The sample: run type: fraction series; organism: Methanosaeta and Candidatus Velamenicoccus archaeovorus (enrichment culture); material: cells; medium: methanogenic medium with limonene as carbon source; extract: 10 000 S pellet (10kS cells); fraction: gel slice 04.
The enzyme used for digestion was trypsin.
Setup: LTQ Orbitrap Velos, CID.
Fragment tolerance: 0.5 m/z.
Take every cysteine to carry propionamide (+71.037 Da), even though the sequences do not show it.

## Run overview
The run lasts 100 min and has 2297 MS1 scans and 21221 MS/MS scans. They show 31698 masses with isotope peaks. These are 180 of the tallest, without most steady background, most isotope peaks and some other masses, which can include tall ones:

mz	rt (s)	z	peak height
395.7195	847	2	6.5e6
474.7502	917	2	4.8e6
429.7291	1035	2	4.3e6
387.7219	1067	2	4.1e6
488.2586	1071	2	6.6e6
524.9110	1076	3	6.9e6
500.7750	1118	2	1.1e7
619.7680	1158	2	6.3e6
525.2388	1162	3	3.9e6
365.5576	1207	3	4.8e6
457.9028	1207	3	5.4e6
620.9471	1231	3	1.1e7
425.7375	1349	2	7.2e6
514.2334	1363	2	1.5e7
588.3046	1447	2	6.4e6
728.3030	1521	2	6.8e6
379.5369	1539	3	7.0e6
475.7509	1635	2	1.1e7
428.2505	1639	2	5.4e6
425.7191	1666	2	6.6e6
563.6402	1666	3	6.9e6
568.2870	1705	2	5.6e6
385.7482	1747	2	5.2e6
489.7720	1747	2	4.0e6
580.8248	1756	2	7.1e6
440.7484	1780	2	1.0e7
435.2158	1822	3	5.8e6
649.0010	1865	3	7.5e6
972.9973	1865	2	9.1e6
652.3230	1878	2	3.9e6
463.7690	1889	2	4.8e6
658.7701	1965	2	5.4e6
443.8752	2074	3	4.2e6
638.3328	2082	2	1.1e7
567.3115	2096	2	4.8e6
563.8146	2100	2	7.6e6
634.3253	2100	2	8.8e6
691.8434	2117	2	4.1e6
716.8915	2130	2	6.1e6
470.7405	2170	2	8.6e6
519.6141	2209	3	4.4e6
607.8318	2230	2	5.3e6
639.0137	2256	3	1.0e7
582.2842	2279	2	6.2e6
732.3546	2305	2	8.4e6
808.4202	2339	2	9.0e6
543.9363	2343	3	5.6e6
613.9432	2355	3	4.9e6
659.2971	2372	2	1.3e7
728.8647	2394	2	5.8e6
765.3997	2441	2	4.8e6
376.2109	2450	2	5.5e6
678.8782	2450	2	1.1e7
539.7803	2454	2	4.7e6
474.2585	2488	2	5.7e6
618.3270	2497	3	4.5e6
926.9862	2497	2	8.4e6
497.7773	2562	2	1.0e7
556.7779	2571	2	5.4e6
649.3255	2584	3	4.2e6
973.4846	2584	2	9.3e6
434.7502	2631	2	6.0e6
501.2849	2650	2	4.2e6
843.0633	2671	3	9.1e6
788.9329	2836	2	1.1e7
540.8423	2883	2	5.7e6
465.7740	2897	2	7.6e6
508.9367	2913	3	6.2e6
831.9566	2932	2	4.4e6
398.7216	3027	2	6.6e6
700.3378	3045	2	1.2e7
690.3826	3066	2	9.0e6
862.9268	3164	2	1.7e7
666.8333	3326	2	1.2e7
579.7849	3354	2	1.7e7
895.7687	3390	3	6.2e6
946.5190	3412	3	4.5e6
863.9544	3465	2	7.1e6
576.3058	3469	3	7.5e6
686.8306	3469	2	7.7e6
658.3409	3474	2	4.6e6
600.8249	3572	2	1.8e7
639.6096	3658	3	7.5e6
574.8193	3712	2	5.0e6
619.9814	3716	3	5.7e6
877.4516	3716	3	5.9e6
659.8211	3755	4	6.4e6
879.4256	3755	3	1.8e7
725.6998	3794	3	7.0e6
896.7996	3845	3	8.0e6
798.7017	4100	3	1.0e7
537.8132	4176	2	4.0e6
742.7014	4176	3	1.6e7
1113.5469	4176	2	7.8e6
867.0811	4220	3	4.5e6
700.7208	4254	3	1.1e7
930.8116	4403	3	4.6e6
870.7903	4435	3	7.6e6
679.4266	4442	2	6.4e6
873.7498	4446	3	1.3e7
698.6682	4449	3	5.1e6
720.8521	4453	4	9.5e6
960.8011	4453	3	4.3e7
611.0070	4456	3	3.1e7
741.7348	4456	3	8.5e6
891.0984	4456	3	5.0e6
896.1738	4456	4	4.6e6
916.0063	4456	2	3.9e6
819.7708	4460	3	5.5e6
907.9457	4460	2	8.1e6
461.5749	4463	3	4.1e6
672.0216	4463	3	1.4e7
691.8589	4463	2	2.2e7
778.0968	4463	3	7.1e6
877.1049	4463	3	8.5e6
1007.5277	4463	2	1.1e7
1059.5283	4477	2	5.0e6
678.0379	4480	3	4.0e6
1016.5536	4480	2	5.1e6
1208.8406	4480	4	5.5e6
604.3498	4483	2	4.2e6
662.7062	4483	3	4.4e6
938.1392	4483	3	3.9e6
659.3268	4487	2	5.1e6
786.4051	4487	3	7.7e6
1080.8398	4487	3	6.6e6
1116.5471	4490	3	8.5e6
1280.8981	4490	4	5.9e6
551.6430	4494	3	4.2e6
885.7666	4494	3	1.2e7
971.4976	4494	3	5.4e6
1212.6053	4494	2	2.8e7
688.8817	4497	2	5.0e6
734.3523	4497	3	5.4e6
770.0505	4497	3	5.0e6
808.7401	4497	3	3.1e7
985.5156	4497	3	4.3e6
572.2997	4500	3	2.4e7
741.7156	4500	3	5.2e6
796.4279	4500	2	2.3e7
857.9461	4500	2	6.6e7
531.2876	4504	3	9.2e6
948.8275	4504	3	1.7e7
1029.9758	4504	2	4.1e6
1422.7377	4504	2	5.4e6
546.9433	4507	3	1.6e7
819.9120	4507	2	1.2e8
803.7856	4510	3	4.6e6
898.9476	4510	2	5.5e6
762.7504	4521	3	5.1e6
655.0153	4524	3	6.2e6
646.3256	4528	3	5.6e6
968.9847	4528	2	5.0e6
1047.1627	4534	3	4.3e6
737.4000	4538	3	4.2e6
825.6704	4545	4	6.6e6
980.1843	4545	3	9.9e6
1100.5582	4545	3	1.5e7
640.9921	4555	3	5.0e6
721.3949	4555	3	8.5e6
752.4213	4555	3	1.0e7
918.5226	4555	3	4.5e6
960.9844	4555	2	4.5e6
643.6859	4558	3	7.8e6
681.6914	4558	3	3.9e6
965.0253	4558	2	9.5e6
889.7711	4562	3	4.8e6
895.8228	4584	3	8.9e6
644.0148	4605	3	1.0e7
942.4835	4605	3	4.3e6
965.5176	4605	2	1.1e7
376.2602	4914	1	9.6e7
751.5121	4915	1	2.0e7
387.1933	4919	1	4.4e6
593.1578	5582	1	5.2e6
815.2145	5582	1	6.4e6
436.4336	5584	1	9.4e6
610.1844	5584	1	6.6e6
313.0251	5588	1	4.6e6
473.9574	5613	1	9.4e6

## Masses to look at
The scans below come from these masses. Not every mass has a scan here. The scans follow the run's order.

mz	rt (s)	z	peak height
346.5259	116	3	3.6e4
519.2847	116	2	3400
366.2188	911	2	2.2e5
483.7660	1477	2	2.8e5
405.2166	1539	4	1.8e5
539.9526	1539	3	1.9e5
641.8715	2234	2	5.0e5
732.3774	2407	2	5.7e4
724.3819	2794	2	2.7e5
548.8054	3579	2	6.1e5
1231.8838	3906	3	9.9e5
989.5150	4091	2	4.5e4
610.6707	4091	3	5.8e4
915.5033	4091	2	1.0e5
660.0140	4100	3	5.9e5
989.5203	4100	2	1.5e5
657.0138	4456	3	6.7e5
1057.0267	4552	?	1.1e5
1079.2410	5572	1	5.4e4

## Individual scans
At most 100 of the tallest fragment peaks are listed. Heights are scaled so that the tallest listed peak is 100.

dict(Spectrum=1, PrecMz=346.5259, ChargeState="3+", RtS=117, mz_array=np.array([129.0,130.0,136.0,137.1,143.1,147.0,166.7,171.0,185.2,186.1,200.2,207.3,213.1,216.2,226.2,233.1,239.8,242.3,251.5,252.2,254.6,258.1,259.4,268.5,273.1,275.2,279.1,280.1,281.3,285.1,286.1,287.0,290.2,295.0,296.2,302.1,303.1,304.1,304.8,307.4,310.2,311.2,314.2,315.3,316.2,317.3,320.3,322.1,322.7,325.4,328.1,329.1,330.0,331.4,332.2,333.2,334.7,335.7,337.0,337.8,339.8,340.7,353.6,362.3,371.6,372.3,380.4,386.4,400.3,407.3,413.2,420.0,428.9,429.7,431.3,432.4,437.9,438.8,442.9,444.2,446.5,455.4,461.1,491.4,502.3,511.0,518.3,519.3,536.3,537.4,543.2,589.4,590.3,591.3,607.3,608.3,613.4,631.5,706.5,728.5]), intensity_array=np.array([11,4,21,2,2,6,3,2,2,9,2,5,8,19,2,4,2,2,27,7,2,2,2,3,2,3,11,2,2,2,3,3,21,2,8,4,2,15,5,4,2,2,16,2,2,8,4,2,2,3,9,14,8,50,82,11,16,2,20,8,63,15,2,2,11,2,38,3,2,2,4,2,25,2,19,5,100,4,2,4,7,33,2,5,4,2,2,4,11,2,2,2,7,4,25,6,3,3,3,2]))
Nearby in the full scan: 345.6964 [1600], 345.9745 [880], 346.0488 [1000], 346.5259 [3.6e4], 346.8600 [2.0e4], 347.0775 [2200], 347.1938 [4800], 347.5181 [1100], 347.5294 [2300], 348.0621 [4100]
Marked peaks: y(1) +K at 147.0 | y(2) +K at 275.2 | y(3) +G at 332.2 | y(4) +V at 431.3 | y(4)++ at 216.2 | y(5) +A at 502.3 | y(7)++ +KE at 380.4 | y(8)++ +D at 437.9 | b(2) +YD at 279.1 | b(3) +K at 407.3 | b(4) +E at 536.3 | b(5) +A at 607.3 | b(5)++ at 304.1 | y(3)-H2O at 314.2 | y(8)-H2O++ at 428.9 | immonium Y at 136.0 | y(4) isotope at 432.4 | b(4) isotope at 537.4 | b(5) isotope at 608.3
Suggested sequence: YDKEAVGKK
Probability: 99%

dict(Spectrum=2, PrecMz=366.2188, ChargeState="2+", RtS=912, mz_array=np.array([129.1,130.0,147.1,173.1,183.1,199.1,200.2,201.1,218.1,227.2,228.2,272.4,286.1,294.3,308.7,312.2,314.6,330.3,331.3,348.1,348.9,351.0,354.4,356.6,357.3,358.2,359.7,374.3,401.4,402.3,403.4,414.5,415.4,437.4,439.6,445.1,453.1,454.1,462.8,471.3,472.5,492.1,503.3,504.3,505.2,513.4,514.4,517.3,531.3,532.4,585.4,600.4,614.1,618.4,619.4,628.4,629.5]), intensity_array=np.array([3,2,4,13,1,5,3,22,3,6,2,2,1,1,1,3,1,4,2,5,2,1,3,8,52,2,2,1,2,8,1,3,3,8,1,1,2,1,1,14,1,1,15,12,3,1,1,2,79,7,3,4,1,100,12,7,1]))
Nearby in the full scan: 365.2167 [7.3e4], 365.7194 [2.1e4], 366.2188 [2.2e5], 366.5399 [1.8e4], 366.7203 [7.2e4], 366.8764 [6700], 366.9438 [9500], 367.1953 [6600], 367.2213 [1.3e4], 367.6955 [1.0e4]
Marked peaks: y(1) +K at 147.1 | y(2) +A at 218.1 | y(3) +L at 331.3 | y(4) +A at 402.3 | y(5) +E at 531.3 | y(6) +S at 618.4 | b(2) +IS at 201.1 | b(3) +E at 330.3 | b(4) +A at 401.4 | b(6) +LA at 585.4 | y(1)-H2O at 129.1 | y(6)-H2O at 600.4 | b(3)-H2O at 312.2 | a(2) at 173.1 | precursor-H2O++ at 357.3 | y(4) isotope at 403.4 | y(5) isotope at 532.4 | y(6) isotope at 619.4
Suggested sequence: ISEALAK
Probability: 99%

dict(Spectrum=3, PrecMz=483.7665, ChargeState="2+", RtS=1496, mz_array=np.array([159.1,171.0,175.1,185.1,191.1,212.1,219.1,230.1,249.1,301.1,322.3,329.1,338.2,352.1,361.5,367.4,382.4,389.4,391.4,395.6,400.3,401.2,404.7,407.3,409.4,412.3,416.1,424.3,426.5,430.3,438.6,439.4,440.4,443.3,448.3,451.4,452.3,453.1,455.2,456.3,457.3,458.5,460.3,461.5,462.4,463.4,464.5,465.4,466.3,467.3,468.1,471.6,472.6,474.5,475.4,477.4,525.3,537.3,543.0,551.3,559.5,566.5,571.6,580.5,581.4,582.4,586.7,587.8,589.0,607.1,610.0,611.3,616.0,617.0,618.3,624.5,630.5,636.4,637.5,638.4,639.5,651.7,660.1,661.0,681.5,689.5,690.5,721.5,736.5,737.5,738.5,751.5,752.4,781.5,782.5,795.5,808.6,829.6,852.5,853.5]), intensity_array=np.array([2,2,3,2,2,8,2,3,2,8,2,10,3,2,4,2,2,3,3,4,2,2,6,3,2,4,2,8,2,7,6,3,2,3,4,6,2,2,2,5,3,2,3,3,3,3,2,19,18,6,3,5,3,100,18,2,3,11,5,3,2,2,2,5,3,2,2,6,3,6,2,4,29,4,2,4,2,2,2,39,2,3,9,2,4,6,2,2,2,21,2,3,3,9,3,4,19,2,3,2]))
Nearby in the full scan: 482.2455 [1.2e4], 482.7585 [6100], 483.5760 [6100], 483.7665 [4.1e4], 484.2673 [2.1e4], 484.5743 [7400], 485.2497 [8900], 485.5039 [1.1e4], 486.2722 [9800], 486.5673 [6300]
Marked peaks: y(3) +NYK at 424.3 | y(4) +I at 537.3 | y(5) +T at 638.4 | y(6) +V at 737.5 | y(7) +A at 808.6 | b(2) +AS at 159.1 | b(3) +A at 230.1 | b(4) +V at 329.1 | b(5) +T at 430.3 | y(3)-NH3 at 407.3 | b(3)-H2O at 212.1 | b(5)-H2O at 412.3 | b(6)-H2O at 525.3 | precursor-H2O++ at 474.5 | y(6) isotope at 738.5
Suggested sequence: ASAVTINYK
Probability: 99%

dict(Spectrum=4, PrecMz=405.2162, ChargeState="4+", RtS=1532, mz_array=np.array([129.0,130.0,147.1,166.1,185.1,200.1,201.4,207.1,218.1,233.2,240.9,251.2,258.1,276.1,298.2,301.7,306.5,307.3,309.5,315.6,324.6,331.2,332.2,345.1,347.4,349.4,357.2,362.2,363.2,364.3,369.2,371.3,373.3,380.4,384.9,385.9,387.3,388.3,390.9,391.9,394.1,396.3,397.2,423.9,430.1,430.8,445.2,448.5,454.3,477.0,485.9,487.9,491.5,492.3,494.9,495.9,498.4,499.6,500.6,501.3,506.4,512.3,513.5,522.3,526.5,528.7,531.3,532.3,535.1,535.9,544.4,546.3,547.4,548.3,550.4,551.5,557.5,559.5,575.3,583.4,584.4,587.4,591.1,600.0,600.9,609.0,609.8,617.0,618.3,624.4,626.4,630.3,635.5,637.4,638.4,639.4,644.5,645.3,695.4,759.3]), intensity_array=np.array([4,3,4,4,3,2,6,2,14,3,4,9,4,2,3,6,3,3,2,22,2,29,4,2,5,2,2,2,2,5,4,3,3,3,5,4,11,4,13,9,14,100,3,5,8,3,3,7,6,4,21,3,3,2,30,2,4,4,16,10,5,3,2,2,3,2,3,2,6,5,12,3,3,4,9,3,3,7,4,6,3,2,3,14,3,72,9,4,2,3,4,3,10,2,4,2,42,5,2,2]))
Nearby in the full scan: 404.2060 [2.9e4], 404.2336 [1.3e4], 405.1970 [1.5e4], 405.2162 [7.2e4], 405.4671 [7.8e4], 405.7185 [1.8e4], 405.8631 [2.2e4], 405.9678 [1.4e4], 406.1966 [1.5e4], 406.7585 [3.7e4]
Compared with scan 2, this peptide measures about 886.41 Da heavier. Shared peaks include scan 2's y(1), y(2), y(3), y(5) and y(6).
Marked peaks: y(1) +K at 147.1 | y(2) +A at 218.1 | y(3) +L at 331.2 | y(5) +EA at 531.3 | y(6) +S at 618.3 | y(9)++ +EKI at 494.9 | b(2) +TR at 258.1 | b(4) +QD at 501.3 | b(4)++ at 251.2 | b(5) +E at 630.3 | b(5)++ at 315.6 | b(6) +E at 759.3 | b(9)++ +KIS at 544.4 | b(10)++ +E at 609.0 | b(11)++ +A at 644.5 | y(10)-H2O++ at 550.4 | b(11)-H2O++ at 635.5 | b(11)+++ or y(8)++ at 430.1 | b(8)++ or y(13)-H2O+++ at 500.6
Suggested sequence: TRQDEEKISEALAK
Probability: 99%

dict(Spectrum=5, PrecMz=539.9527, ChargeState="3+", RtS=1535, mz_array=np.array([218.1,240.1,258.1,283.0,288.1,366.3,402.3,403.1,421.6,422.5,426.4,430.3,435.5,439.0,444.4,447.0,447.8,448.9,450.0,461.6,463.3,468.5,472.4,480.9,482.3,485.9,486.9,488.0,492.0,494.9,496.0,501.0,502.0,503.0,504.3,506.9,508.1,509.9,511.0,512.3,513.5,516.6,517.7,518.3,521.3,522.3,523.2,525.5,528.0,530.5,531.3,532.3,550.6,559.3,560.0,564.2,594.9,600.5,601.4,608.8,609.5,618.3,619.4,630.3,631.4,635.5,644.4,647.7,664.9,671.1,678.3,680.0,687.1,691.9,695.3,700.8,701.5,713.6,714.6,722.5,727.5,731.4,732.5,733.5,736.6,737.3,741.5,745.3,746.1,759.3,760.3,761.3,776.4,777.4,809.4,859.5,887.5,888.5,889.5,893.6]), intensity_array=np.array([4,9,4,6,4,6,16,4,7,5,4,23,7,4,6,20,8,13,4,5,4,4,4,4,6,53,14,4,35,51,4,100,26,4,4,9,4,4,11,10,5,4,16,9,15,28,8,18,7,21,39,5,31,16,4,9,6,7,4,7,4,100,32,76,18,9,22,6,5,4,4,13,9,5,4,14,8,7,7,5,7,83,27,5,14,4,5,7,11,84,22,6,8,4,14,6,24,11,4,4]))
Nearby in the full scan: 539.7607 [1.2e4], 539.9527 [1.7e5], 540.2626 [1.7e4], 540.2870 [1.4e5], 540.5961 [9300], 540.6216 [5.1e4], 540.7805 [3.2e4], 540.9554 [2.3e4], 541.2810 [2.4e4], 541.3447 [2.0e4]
Same neutral mass as scan 4, in a different charge state and at about the same time. Shared peaks include scan 4's b(2), b(5), b(6), b(11)++, y(2), y(5), y(6) and y(9)++.
Marked peaks: y(2) +AK at 218.1 | y(4) +AL at 402.3 | y(5) +E at 531.3 | y(6) +S at 618.3 | y(7) +I at 731.4 | y(8) +K at 859.5 | y(8)++ at 430.3 | y(9)++ +E at 494.9 | y(10)++ +E at 559.3 | b(2) +TR at 258.1 | b(5) +QDE at 630.3 | b(6) +E at 759.3 | b(7) +K at 887.5 | b(8)++ +I at 501.0 | b(11)++ +SEA at 644.4 | b(12)++ +L at 700.8 | b(13)++ +A at 736.6 | b(11)-H2O++ at 635.5 | y(4) isotope at 403.1 | y(5) isotope at 532.3 | y(6) isotope at 619.4 | b(5) isotope at 631.4 | y(7) isotope at 732.5 | b(6) isotope at 760.3 | b(7) isotope at 888.5
Suggested sequence: TRQDEEKISEALAK
Probability: 99%

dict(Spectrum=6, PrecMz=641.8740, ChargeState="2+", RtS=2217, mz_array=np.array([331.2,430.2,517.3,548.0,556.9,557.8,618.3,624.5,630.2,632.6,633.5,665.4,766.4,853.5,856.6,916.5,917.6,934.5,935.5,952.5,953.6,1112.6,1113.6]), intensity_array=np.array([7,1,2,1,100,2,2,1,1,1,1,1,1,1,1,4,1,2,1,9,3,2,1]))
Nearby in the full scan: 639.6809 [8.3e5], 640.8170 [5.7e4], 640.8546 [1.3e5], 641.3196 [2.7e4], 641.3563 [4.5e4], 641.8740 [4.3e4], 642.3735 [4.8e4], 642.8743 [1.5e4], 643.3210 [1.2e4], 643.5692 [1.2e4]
Marked peaks: y(3) +PSK at 331.2 | y(4) +V at 430.2 | y(5) +S at 517.3 | y(9) at 916.5 | y(11) +PV at 1112.6 | y(11)++ at 556.9 | b(7) at 665.4 | b(8) +T at 766.4 | b(9) +S at 853.5 | b(10) +V at 952.5 | b(10)-H2O at 934.5 | y(9) isotope at 917.6 | b(10) isotope at 953.6 | y(11) isotope at 1113.6
Suggested sequence: GIPVGQITSVPSK
Probability: 99%

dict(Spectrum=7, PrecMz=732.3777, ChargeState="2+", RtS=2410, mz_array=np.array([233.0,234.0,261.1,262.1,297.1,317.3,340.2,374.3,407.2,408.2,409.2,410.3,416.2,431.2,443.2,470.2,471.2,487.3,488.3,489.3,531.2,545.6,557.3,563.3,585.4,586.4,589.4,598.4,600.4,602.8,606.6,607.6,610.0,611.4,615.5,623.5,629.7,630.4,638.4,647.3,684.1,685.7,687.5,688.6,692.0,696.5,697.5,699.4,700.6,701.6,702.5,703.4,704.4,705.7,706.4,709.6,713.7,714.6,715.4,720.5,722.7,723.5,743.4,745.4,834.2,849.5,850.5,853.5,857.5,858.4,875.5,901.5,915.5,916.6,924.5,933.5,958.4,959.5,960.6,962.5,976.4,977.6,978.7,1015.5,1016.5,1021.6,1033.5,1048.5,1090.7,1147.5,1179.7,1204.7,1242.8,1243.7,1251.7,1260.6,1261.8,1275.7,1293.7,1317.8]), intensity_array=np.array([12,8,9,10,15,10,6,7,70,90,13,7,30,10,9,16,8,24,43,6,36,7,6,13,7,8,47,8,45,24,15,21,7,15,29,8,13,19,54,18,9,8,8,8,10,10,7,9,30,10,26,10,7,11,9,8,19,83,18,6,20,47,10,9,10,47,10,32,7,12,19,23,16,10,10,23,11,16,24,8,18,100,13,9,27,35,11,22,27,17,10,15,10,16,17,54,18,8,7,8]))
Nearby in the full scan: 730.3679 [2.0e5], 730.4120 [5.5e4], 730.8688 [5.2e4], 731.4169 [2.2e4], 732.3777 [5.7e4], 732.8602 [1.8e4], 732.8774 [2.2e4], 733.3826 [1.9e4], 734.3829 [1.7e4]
Marked peaks: y(3) +LGK at 317.3 | y(4) +N at 431.2 | y(5) +G at 488.3 | y(6) +T at 589.4 | y(7) +L at 702.5 | y(8) +M(ox) at 849.5 | y(9) +Q at 977.6 | y(10) +L at 1090.7 | y(11) +N at 1204.7 | y(11)++ at 602.8 | y(12) +A at 1275.7 | y(12)++ at 638.4 | b(4) at 374.3 | b(5) +L at 487.3 | b(6) +Q at 615.5 | b(8) +M(ox)L at 875.5 | b(9) +T at 976.4 | b(10) +G at 1033.5 | b(11) +N at 1147.5 | b(12) +L at 1260.6 | b(13) +G at 1317.8 | b(5)-NH3 at 470.2 | b(6)-NH3 at 598.4 | b(7)-NH3 at 745.4 | b(8)-H2O at 857.5 | b(8)-NH3 at 858.4 | b(9)-H2O at 958.4 | b(10)-H2O at 1015.5 | b(10)-NH3 at 1016.5 | b(12)-NH3 at 1243.7 | b(9)-NH3 or y(9)-H2O at 959.5 | precursor-H2O++ at 723.5 | y(7) isotope at 703.4 | y(8) isotope at 850.5 | y(9) isotope at 978.7 | b(12) isotope at 1261.8
Suggested sequence: STANLQM(ox)LTGNLGK
Probability: 99%

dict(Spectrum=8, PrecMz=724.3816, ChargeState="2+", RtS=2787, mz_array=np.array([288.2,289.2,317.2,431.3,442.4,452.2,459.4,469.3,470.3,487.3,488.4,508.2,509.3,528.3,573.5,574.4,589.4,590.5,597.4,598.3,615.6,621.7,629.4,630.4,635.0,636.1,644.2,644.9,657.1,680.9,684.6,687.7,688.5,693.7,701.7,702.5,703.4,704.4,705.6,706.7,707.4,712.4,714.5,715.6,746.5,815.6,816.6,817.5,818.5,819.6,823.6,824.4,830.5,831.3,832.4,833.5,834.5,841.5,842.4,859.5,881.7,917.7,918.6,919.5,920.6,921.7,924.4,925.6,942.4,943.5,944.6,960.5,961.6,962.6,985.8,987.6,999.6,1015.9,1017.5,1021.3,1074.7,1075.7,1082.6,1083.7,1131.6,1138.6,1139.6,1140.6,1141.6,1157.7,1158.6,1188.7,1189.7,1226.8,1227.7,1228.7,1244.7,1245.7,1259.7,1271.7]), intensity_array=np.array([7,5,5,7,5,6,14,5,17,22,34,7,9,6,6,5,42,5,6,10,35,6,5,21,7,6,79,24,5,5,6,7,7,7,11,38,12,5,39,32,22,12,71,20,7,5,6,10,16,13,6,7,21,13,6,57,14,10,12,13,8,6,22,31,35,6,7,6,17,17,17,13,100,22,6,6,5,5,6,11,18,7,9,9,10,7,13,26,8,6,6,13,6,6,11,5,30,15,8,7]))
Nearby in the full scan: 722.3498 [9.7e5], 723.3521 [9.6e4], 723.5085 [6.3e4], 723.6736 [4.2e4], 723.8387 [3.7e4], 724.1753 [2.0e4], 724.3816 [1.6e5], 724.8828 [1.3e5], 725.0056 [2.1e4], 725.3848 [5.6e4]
Compared with scan 7, this peptide measures about 15.99 Da lighter. Recurring here: scan 7's b(5), b(6), y(3), y(4), y(5), y(6) and y(7). Moved by the same mass: scan 7's b(8) to 859.5, b(9) to 960.5, b(10) to 1017.5, b(11) to 1131.6, b(12) to 1244.7.
Marked peaks: y(3) +LGK at 317.2 | y(4) +N at 431.3 | y(5) +G at 488.4 | y(6) +T at 589.4 | y(7) +L at 702.5 | y(8) +M at 833.5 | y(9) +Q at 961.6 | y(10) +L at 1074.7 | y(11) +N at 1188.7 | y(12) +A at 1259.7 | y(12)++ at 630.4 | b(5) at 487.3 | b(6) +Q at 615.6 | b(7) +M at 746.5 | b(8) +L at 859.5 | b(9) +T at 960.5 | b(10) +G at 1017.5 | b(11) +N at 1131.6 | b(12) +L at 1244.7 | y(8)-H2O at 815.6 | y(8)-NH3 at 816.6 | y(9)-NH3 at 944.6 | b(5)-H2O at 469.3 | b(6)-H2O at 597.4 | b(6)-NH3 at 598.3 | b(8)-H2O at 841.5 | b(8)-NH3 at 842.4 | b(10)-H2O at 999.6 | b(12)-NH3 at 1227.7 | a(5) at 459.4 | b(5)-NH3 or y(5)-H2O at 470.3 | y(6) isotope at 590.5 | y(7) isotope at 703.4 | y(8) isotope at 834.5 | y(9) isotope at 962.6 | y(10) isotope at 1075.7 | y(11) isotope at 1189.7 | b(12)-NH3 isotope at 1228.7 | b(12) isotope at 1245.7
Suggested sequence: STANLQMLTGNLGK
Probability: 99%

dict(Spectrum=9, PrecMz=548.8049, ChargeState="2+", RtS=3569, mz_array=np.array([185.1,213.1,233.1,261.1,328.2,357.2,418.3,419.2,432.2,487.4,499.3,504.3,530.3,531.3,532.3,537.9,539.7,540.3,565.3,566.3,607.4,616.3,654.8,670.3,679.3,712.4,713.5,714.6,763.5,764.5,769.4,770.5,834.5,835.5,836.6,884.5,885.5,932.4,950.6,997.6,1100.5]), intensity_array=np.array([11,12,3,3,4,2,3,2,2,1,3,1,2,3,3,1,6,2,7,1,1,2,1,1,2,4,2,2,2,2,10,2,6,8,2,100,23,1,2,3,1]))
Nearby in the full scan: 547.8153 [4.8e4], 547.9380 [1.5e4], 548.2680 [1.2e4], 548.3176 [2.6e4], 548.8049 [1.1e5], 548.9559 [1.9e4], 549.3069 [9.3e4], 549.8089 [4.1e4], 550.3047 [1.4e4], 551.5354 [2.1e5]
Marked peaks: y(4) at 418.3 | y(5) +F at 565.3 | y(6) +F at 712.4 | y(7) +G at 769.4 | y(8) +D at 884.5 | y(9) +I at 997.6 | y(9)++ at 499.3 | b(2) +VI at 213.1 | b(3) +D at 328.2 | b(5) +GF at 532.3 | b(9) at 950.6 | a(2) at 185.1 | a(4) at 357.2 | y(5) isotope at 566.3 | y(6) isotope at 713.5 | y(7) isotope at 770.5 | y(8) isotope at 885.5
Suggested sequence: VIDGFFSLAK
Probability: 99%

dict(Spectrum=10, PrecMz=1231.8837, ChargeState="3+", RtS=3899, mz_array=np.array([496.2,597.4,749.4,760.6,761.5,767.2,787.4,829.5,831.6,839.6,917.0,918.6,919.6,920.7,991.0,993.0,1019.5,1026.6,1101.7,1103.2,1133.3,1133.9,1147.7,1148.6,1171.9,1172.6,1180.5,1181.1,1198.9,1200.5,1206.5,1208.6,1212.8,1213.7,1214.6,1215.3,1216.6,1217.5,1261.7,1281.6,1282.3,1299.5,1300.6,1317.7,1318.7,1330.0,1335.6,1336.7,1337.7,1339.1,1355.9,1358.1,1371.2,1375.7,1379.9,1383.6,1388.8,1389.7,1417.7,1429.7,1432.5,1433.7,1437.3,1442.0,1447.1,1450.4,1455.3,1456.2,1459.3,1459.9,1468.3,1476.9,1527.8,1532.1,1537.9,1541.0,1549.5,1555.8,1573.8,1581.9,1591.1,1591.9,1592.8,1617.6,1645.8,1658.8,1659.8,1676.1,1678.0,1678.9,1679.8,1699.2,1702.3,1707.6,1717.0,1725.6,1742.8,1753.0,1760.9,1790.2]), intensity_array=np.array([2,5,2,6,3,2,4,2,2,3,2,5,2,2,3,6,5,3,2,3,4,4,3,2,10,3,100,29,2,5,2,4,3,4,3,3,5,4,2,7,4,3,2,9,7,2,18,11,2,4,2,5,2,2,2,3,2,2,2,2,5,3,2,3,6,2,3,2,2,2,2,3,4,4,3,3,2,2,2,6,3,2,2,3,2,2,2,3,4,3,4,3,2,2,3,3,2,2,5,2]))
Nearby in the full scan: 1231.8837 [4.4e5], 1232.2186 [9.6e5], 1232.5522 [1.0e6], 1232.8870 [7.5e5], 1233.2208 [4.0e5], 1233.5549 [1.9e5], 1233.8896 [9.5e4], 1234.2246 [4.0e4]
Marked peaks: no assignments
Suggested sequence: no peptide assigned

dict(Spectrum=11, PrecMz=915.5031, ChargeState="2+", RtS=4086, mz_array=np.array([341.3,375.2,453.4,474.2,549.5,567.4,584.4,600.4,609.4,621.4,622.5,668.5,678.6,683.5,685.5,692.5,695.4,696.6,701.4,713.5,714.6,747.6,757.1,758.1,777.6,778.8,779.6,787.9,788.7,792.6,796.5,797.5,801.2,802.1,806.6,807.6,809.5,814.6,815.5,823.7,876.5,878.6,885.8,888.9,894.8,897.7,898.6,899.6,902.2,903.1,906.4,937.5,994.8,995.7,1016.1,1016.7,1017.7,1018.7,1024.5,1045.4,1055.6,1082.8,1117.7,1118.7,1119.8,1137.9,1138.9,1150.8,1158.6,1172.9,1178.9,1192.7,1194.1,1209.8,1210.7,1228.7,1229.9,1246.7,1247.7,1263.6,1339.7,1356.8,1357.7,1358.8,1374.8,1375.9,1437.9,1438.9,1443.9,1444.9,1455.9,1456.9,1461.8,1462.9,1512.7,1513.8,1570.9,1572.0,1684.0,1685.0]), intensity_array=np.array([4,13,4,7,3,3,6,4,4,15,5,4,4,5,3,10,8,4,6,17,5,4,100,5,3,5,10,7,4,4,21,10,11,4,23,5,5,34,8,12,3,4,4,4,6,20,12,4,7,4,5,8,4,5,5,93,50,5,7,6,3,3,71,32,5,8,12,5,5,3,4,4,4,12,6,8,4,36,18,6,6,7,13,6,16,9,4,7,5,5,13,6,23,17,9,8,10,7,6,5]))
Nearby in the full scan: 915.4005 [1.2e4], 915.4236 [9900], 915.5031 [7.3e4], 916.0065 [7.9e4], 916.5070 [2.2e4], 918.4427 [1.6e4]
Marked peaks: y(3) +DIK at 375.2 | y(4) +V at 474.2 | y(5) +F at 621.4 | y(6) +A at 692.5 | y(7) +N at 806.6 | y(9) +PL at 1016.7 | y(10) +T at 1117.7 | y(11) +E at 1246.7 | y(12) +Q at 1374.8 | y(13) +S at 1461.8 | y(15)++ +AL at 823.7 | b(6) at 584.4 | b(7) +E at 713.5 | b(8) +T at 814.6 | b(11) +PLN at 1138.9 | b(12) +A at 1209.8 | b(14) +FV at 1455.9 | b(15) +D at 1570.9 | b(16) +I at 1684.0 | y(11)-H2O at 1228.7 | y(12)-NH3 at 1357.7 | y(13)-H2O at 1443.9 | b(6)-NH3 at 567.4 | b(7)-H2O at 695.4 | b(8)-H2O at 796.5 | b(12)-NH3 at 1192.7 | b(13)-NH3 at 1339.7 | b(14)-H2O at 1437.9 | b(14)-NH3 at 1438.9 | a(4) at 341.3 | a(7) at 685.5 | y(5) isotope at 622.5 | b(7) isotope at 714.6 | y(7) isotope at 807.6 | b(8) isotope at 815.5 | y(9) isotope at 1017.7 | y(10) isotope at 1118.7 | b(12) isotope at 1210.7 | y(11) isotope at 1247.7 | y(12)-NH3 isotope at 1358.8 | y(12) isotope at 1375.9 | b(14) isotope at 1456.9 | y(13) isotope at 1462.9 | b(15) isotope at 1572.0 | b(16) isotope at 1685.0
Suggested sequence: IAALSQETPLNAFVDIK
Probability: 99%

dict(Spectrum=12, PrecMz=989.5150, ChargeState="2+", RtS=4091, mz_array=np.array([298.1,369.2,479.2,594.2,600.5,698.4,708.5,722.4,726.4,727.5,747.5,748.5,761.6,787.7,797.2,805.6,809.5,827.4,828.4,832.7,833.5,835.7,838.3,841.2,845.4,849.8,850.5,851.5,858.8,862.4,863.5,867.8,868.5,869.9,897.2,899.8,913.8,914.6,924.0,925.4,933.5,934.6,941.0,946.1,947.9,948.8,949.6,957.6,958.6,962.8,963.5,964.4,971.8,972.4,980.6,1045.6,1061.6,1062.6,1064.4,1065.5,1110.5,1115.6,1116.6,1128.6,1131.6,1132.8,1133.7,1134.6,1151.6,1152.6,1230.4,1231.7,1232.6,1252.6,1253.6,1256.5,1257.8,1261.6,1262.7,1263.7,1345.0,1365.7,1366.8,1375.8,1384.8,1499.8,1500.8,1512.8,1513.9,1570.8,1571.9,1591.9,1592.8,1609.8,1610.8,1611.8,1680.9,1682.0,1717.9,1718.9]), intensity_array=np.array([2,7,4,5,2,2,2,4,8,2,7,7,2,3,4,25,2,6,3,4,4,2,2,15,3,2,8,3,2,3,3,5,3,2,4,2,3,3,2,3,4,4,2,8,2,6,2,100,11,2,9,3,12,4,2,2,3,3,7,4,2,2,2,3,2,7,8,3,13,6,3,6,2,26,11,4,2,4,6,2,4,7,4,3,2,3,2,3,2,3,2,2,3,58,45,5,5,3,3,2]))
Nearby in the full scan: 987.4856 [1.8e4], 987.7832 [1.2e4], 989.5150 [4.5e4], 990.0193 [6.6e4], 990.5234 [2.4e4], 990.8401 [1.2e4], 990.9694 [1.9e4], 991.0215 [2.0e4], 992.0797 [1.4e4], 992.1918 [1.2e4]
Marked peaks: y(4) at 479.2 | y(5) +D at 594.2 | y(6) +Q at 722.4 | y(7) +Q at 850.5 | y(8) +L at 963.5 | y(10) +ST at 1151.6 | y(11) +T at 1252.6 | y(12) +I at 1365.7 | y(13) +F at 1512.8 | y(14) +P at 1609.8 | y(14)++ at 805.6 | y(15) +A at 1680.9 | y(15)++ at 841.2 | y(17)++ +PL at 946.1 | b(4) at 369.2 | b(7) +PFI at 726.4 | b(8) +T at 827.4 | b(11) +STL at 1128.6 | b(13) +QQ at 1384.8 | b(14) +D at 1499.8 | b(15) +A at 1570.8 | b(16) +F at 1717.9 | y(10)-H2O at 1133.7 | y(14)-NH3 at 1592.8 | b(7)-H2O at 708.5 | b(8)-H2O at 809.5 | b(11)-H2O at 1110.5 | a(7) at 698.4 | b(7) isotope at 727.5 | b(8) isotope at 828.4 | y(7) isotope at 851.5 | y(8) isotope at 964.4 | y(10) isotope at 1152.6 | y(11) isotope at 1253.6 | b(14) isotope at 1500.8 | y(13) isotope at 1513.9 | b(15) isotope at 1571.9 | y(14) isotope at 1610.8 | y(15) isotope at 1682.0 | b(16) isotope at 1718.9
Suggested sequence: SPLAPFITSTLQQDAFNK
Probability: 99%

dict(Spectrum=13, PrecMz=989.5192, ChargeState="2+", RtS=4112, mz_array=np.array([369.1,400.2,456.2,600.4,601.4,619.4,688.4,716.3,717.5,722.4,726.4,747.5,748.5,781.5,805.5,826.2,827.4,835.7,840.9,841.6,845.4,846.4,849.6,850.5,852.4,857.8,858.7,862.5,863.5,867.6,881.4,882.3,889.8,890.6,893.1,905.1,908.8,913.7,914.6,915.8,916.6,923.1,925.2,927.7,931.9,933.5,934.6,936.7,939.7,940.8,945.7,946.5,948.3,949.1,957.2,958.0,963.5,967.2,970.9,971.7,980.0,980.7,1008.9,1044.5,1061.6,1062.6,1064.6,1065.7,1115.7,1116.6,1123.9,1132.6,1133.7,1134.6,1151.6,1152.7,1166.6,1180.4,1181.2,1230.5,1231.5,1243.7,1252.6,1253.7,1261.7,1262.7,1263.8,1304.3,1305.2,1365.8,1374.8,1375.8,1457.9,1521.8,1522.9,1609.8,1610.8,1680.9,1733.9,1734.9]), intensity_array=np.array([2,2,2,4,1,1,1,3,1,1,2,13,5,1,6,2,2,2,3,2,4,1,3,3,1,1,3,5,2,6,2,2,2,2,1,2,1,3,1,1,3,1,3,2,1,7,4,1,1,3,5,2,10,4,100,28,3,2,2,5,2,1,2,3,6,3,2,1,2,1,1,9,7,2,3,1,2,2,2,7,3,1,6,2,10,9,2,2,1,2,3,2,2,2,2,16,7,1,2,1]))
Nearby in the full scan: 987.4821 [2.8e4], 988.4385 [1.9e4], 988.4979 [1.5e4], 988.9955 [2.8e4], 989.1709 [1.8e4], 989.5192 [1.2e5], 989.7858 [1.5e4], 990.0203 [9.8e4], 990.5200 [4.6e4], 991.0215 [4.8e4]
The same precursor as scan 12 and at about the same time. The peaks in common include that scan's b(7), b(8), y(8), y(10), y(11), y(14), y(14)++ and y(15)++.
Marked peaks: y(8) at 963.5 | y(9) +T at 1064.6 | y(10) +S at 1151.6 | y(11) +T at 1252.6 | y(14) +PFI at 1609.8 | y(14)++ at 805.5 | y(15)++ +A at 840.9 | b(7) at 726.4 | b(8) +T at 827.4 | y(9) isotope at 1065.7 | y(10) isotope at 1152.7 | y(11) isotope at 1253.7 | y(14) isotope at 1610.8
Suggested sequence: SPLAPFITSTLQQDAFNK
Probability: 98%

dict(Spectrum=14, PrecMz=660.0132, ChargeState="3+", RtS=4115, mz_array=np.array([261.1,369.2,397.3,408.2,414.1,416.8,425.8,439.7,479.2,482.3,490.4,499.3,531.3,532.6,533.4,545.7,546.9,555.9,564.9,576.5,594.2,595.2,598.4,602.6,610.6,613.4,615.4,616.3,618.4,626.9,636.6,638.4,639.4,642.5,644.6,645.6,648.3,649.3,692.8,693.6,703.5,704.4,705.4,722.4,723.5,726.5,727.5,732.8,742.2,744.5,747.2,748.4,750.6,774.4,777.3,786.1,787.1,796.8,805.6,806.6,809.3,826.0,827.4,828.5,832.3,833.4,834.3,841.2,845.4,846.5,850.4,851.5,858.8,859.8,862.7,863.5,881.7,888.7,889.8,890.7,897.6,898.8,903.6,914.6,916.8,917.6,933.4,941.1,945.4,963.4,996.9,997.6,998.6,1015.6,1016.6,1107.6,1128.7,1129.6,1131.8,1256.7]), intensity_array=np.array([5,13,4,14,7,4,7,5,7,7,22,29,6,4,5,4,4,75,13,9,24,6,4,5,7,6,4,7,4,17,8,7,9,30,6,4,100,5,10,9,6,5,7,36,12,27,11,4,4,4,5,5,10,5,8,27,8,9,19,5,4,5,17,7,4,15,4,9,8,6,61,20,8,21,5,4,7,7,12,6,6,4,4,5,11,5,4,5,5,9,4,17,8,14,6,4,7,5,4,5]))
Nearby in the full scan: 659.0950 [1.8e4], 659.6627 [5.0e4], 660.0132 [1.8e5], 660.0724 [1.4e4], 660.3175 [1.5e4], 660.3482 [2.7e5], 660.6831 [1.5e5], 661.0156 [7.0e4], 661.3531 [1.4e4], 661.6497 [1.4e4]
The same neutral mass as scan 12, at another charge and at about the same time. Shared peaks include that scan's b(11), y(4), y(5), y(6), y(7), y(8), y(14)++ and y(15)++.
Marked peaks: y(2) +NK at 261.1 | y(3) +F at 408.2 | y(4) +A at 479.2 | y(5) +D at 594.2 | y(6) +Q at 722.4 | y(7) +Q at 850.4 | y(8) +L at 963.4 | y(10)++ +ST at 576.5 | y(11)++ +T at 626.9 | y(14)++ +PFI at 805.6 | y(15)++ +A at 841.2 | y(16)++ +L at 897.6 | b(4) at 369.2 | b(6) +PF at 613.4 | b(7) +I at 726.5 | b(8) +T at 827.4 | b(9) +S at 914.6 | b(10) +T at 1015.6 | b(11) +L at 1128.7 | b(11)++ at 564.9 | b(12) +Q at 1256.7 | b(13)++ +Q at 692.8 | b(14)++ +D at 750.6 | b(15)++ +A at 786.1 | b(16)++ +F at 859.8 | b(17)++ +N at 916.8 | y(7)-NH3 at 833.4 | y(8)-H2O at 945.4 | b(10)-H2O++ at 499.3 | b(11)-H2O++ at 555.9 | y(6) isotope at 723.5 | b(7) isotope at 727.5 | b(8) isotope at 828.5 | y(7)-NH3 isotope at 834.3 | y(7) isotope at 851.5 | b(10) isotope at 1016.6 | b(11) isotope at 1129.6
Suggested sequence: SPLAPFITSTLQQDAFNK
Probability: 99%

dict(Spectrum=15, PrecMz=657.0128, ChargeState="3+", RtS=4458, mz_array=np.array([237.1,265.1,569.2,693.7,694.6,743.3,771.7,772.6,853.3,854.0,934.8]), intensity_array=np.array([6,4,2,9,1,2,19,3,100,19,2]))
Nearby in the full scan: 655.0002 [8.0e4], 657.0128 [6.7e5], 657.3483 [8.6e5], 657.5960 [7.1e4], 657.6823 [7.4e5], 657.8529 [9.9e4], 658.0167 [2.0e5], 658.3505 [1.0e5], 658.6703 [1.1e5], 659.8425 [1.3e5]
Marked peaks: y(13)++ at 693.7 | y(14)++ +V at 743.3 | y(15)++ +G at 771.7 | y(16)++ +Y at 853.3 | b(2) +TY at 265.1 | a(2) at 237.1
Suggested sequence: TYYGVGAALVEDILNKDK
Probability: 90%

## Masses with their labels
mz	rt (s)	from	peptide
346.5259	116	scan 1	YDKEAVGKK
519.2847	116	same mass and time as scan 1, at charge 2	YDKEAVGKK
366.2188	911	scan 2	ISEALAK
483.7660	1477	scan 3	ASAVTINYK
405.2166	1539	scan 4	TRQDEEKISEALAK
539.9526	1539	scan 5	TRQDEEKISEALAK
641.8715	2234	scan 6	GIPVGQITSVPSK
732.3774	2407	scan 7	STANLQM(ox)LTGNLGK
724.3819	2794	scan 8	STANLQMLTGNLGK
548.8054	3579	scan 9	VIDGFFSLAK
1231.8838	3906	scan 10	not assigned
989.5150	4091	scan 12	SPLAPFITSTLQQDAFNK
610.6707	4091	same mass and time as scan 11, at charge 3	IAALSQETPLNAFVDIK
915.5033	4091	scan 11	IAALSQETPLNAFVDIK
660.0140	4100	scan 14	SPLAPFITSTLQQDAFNK
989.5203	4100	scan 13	SPLAPFITSTLQQDAFNK
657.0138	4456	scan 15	TYYGVGAALVEDILNKDK
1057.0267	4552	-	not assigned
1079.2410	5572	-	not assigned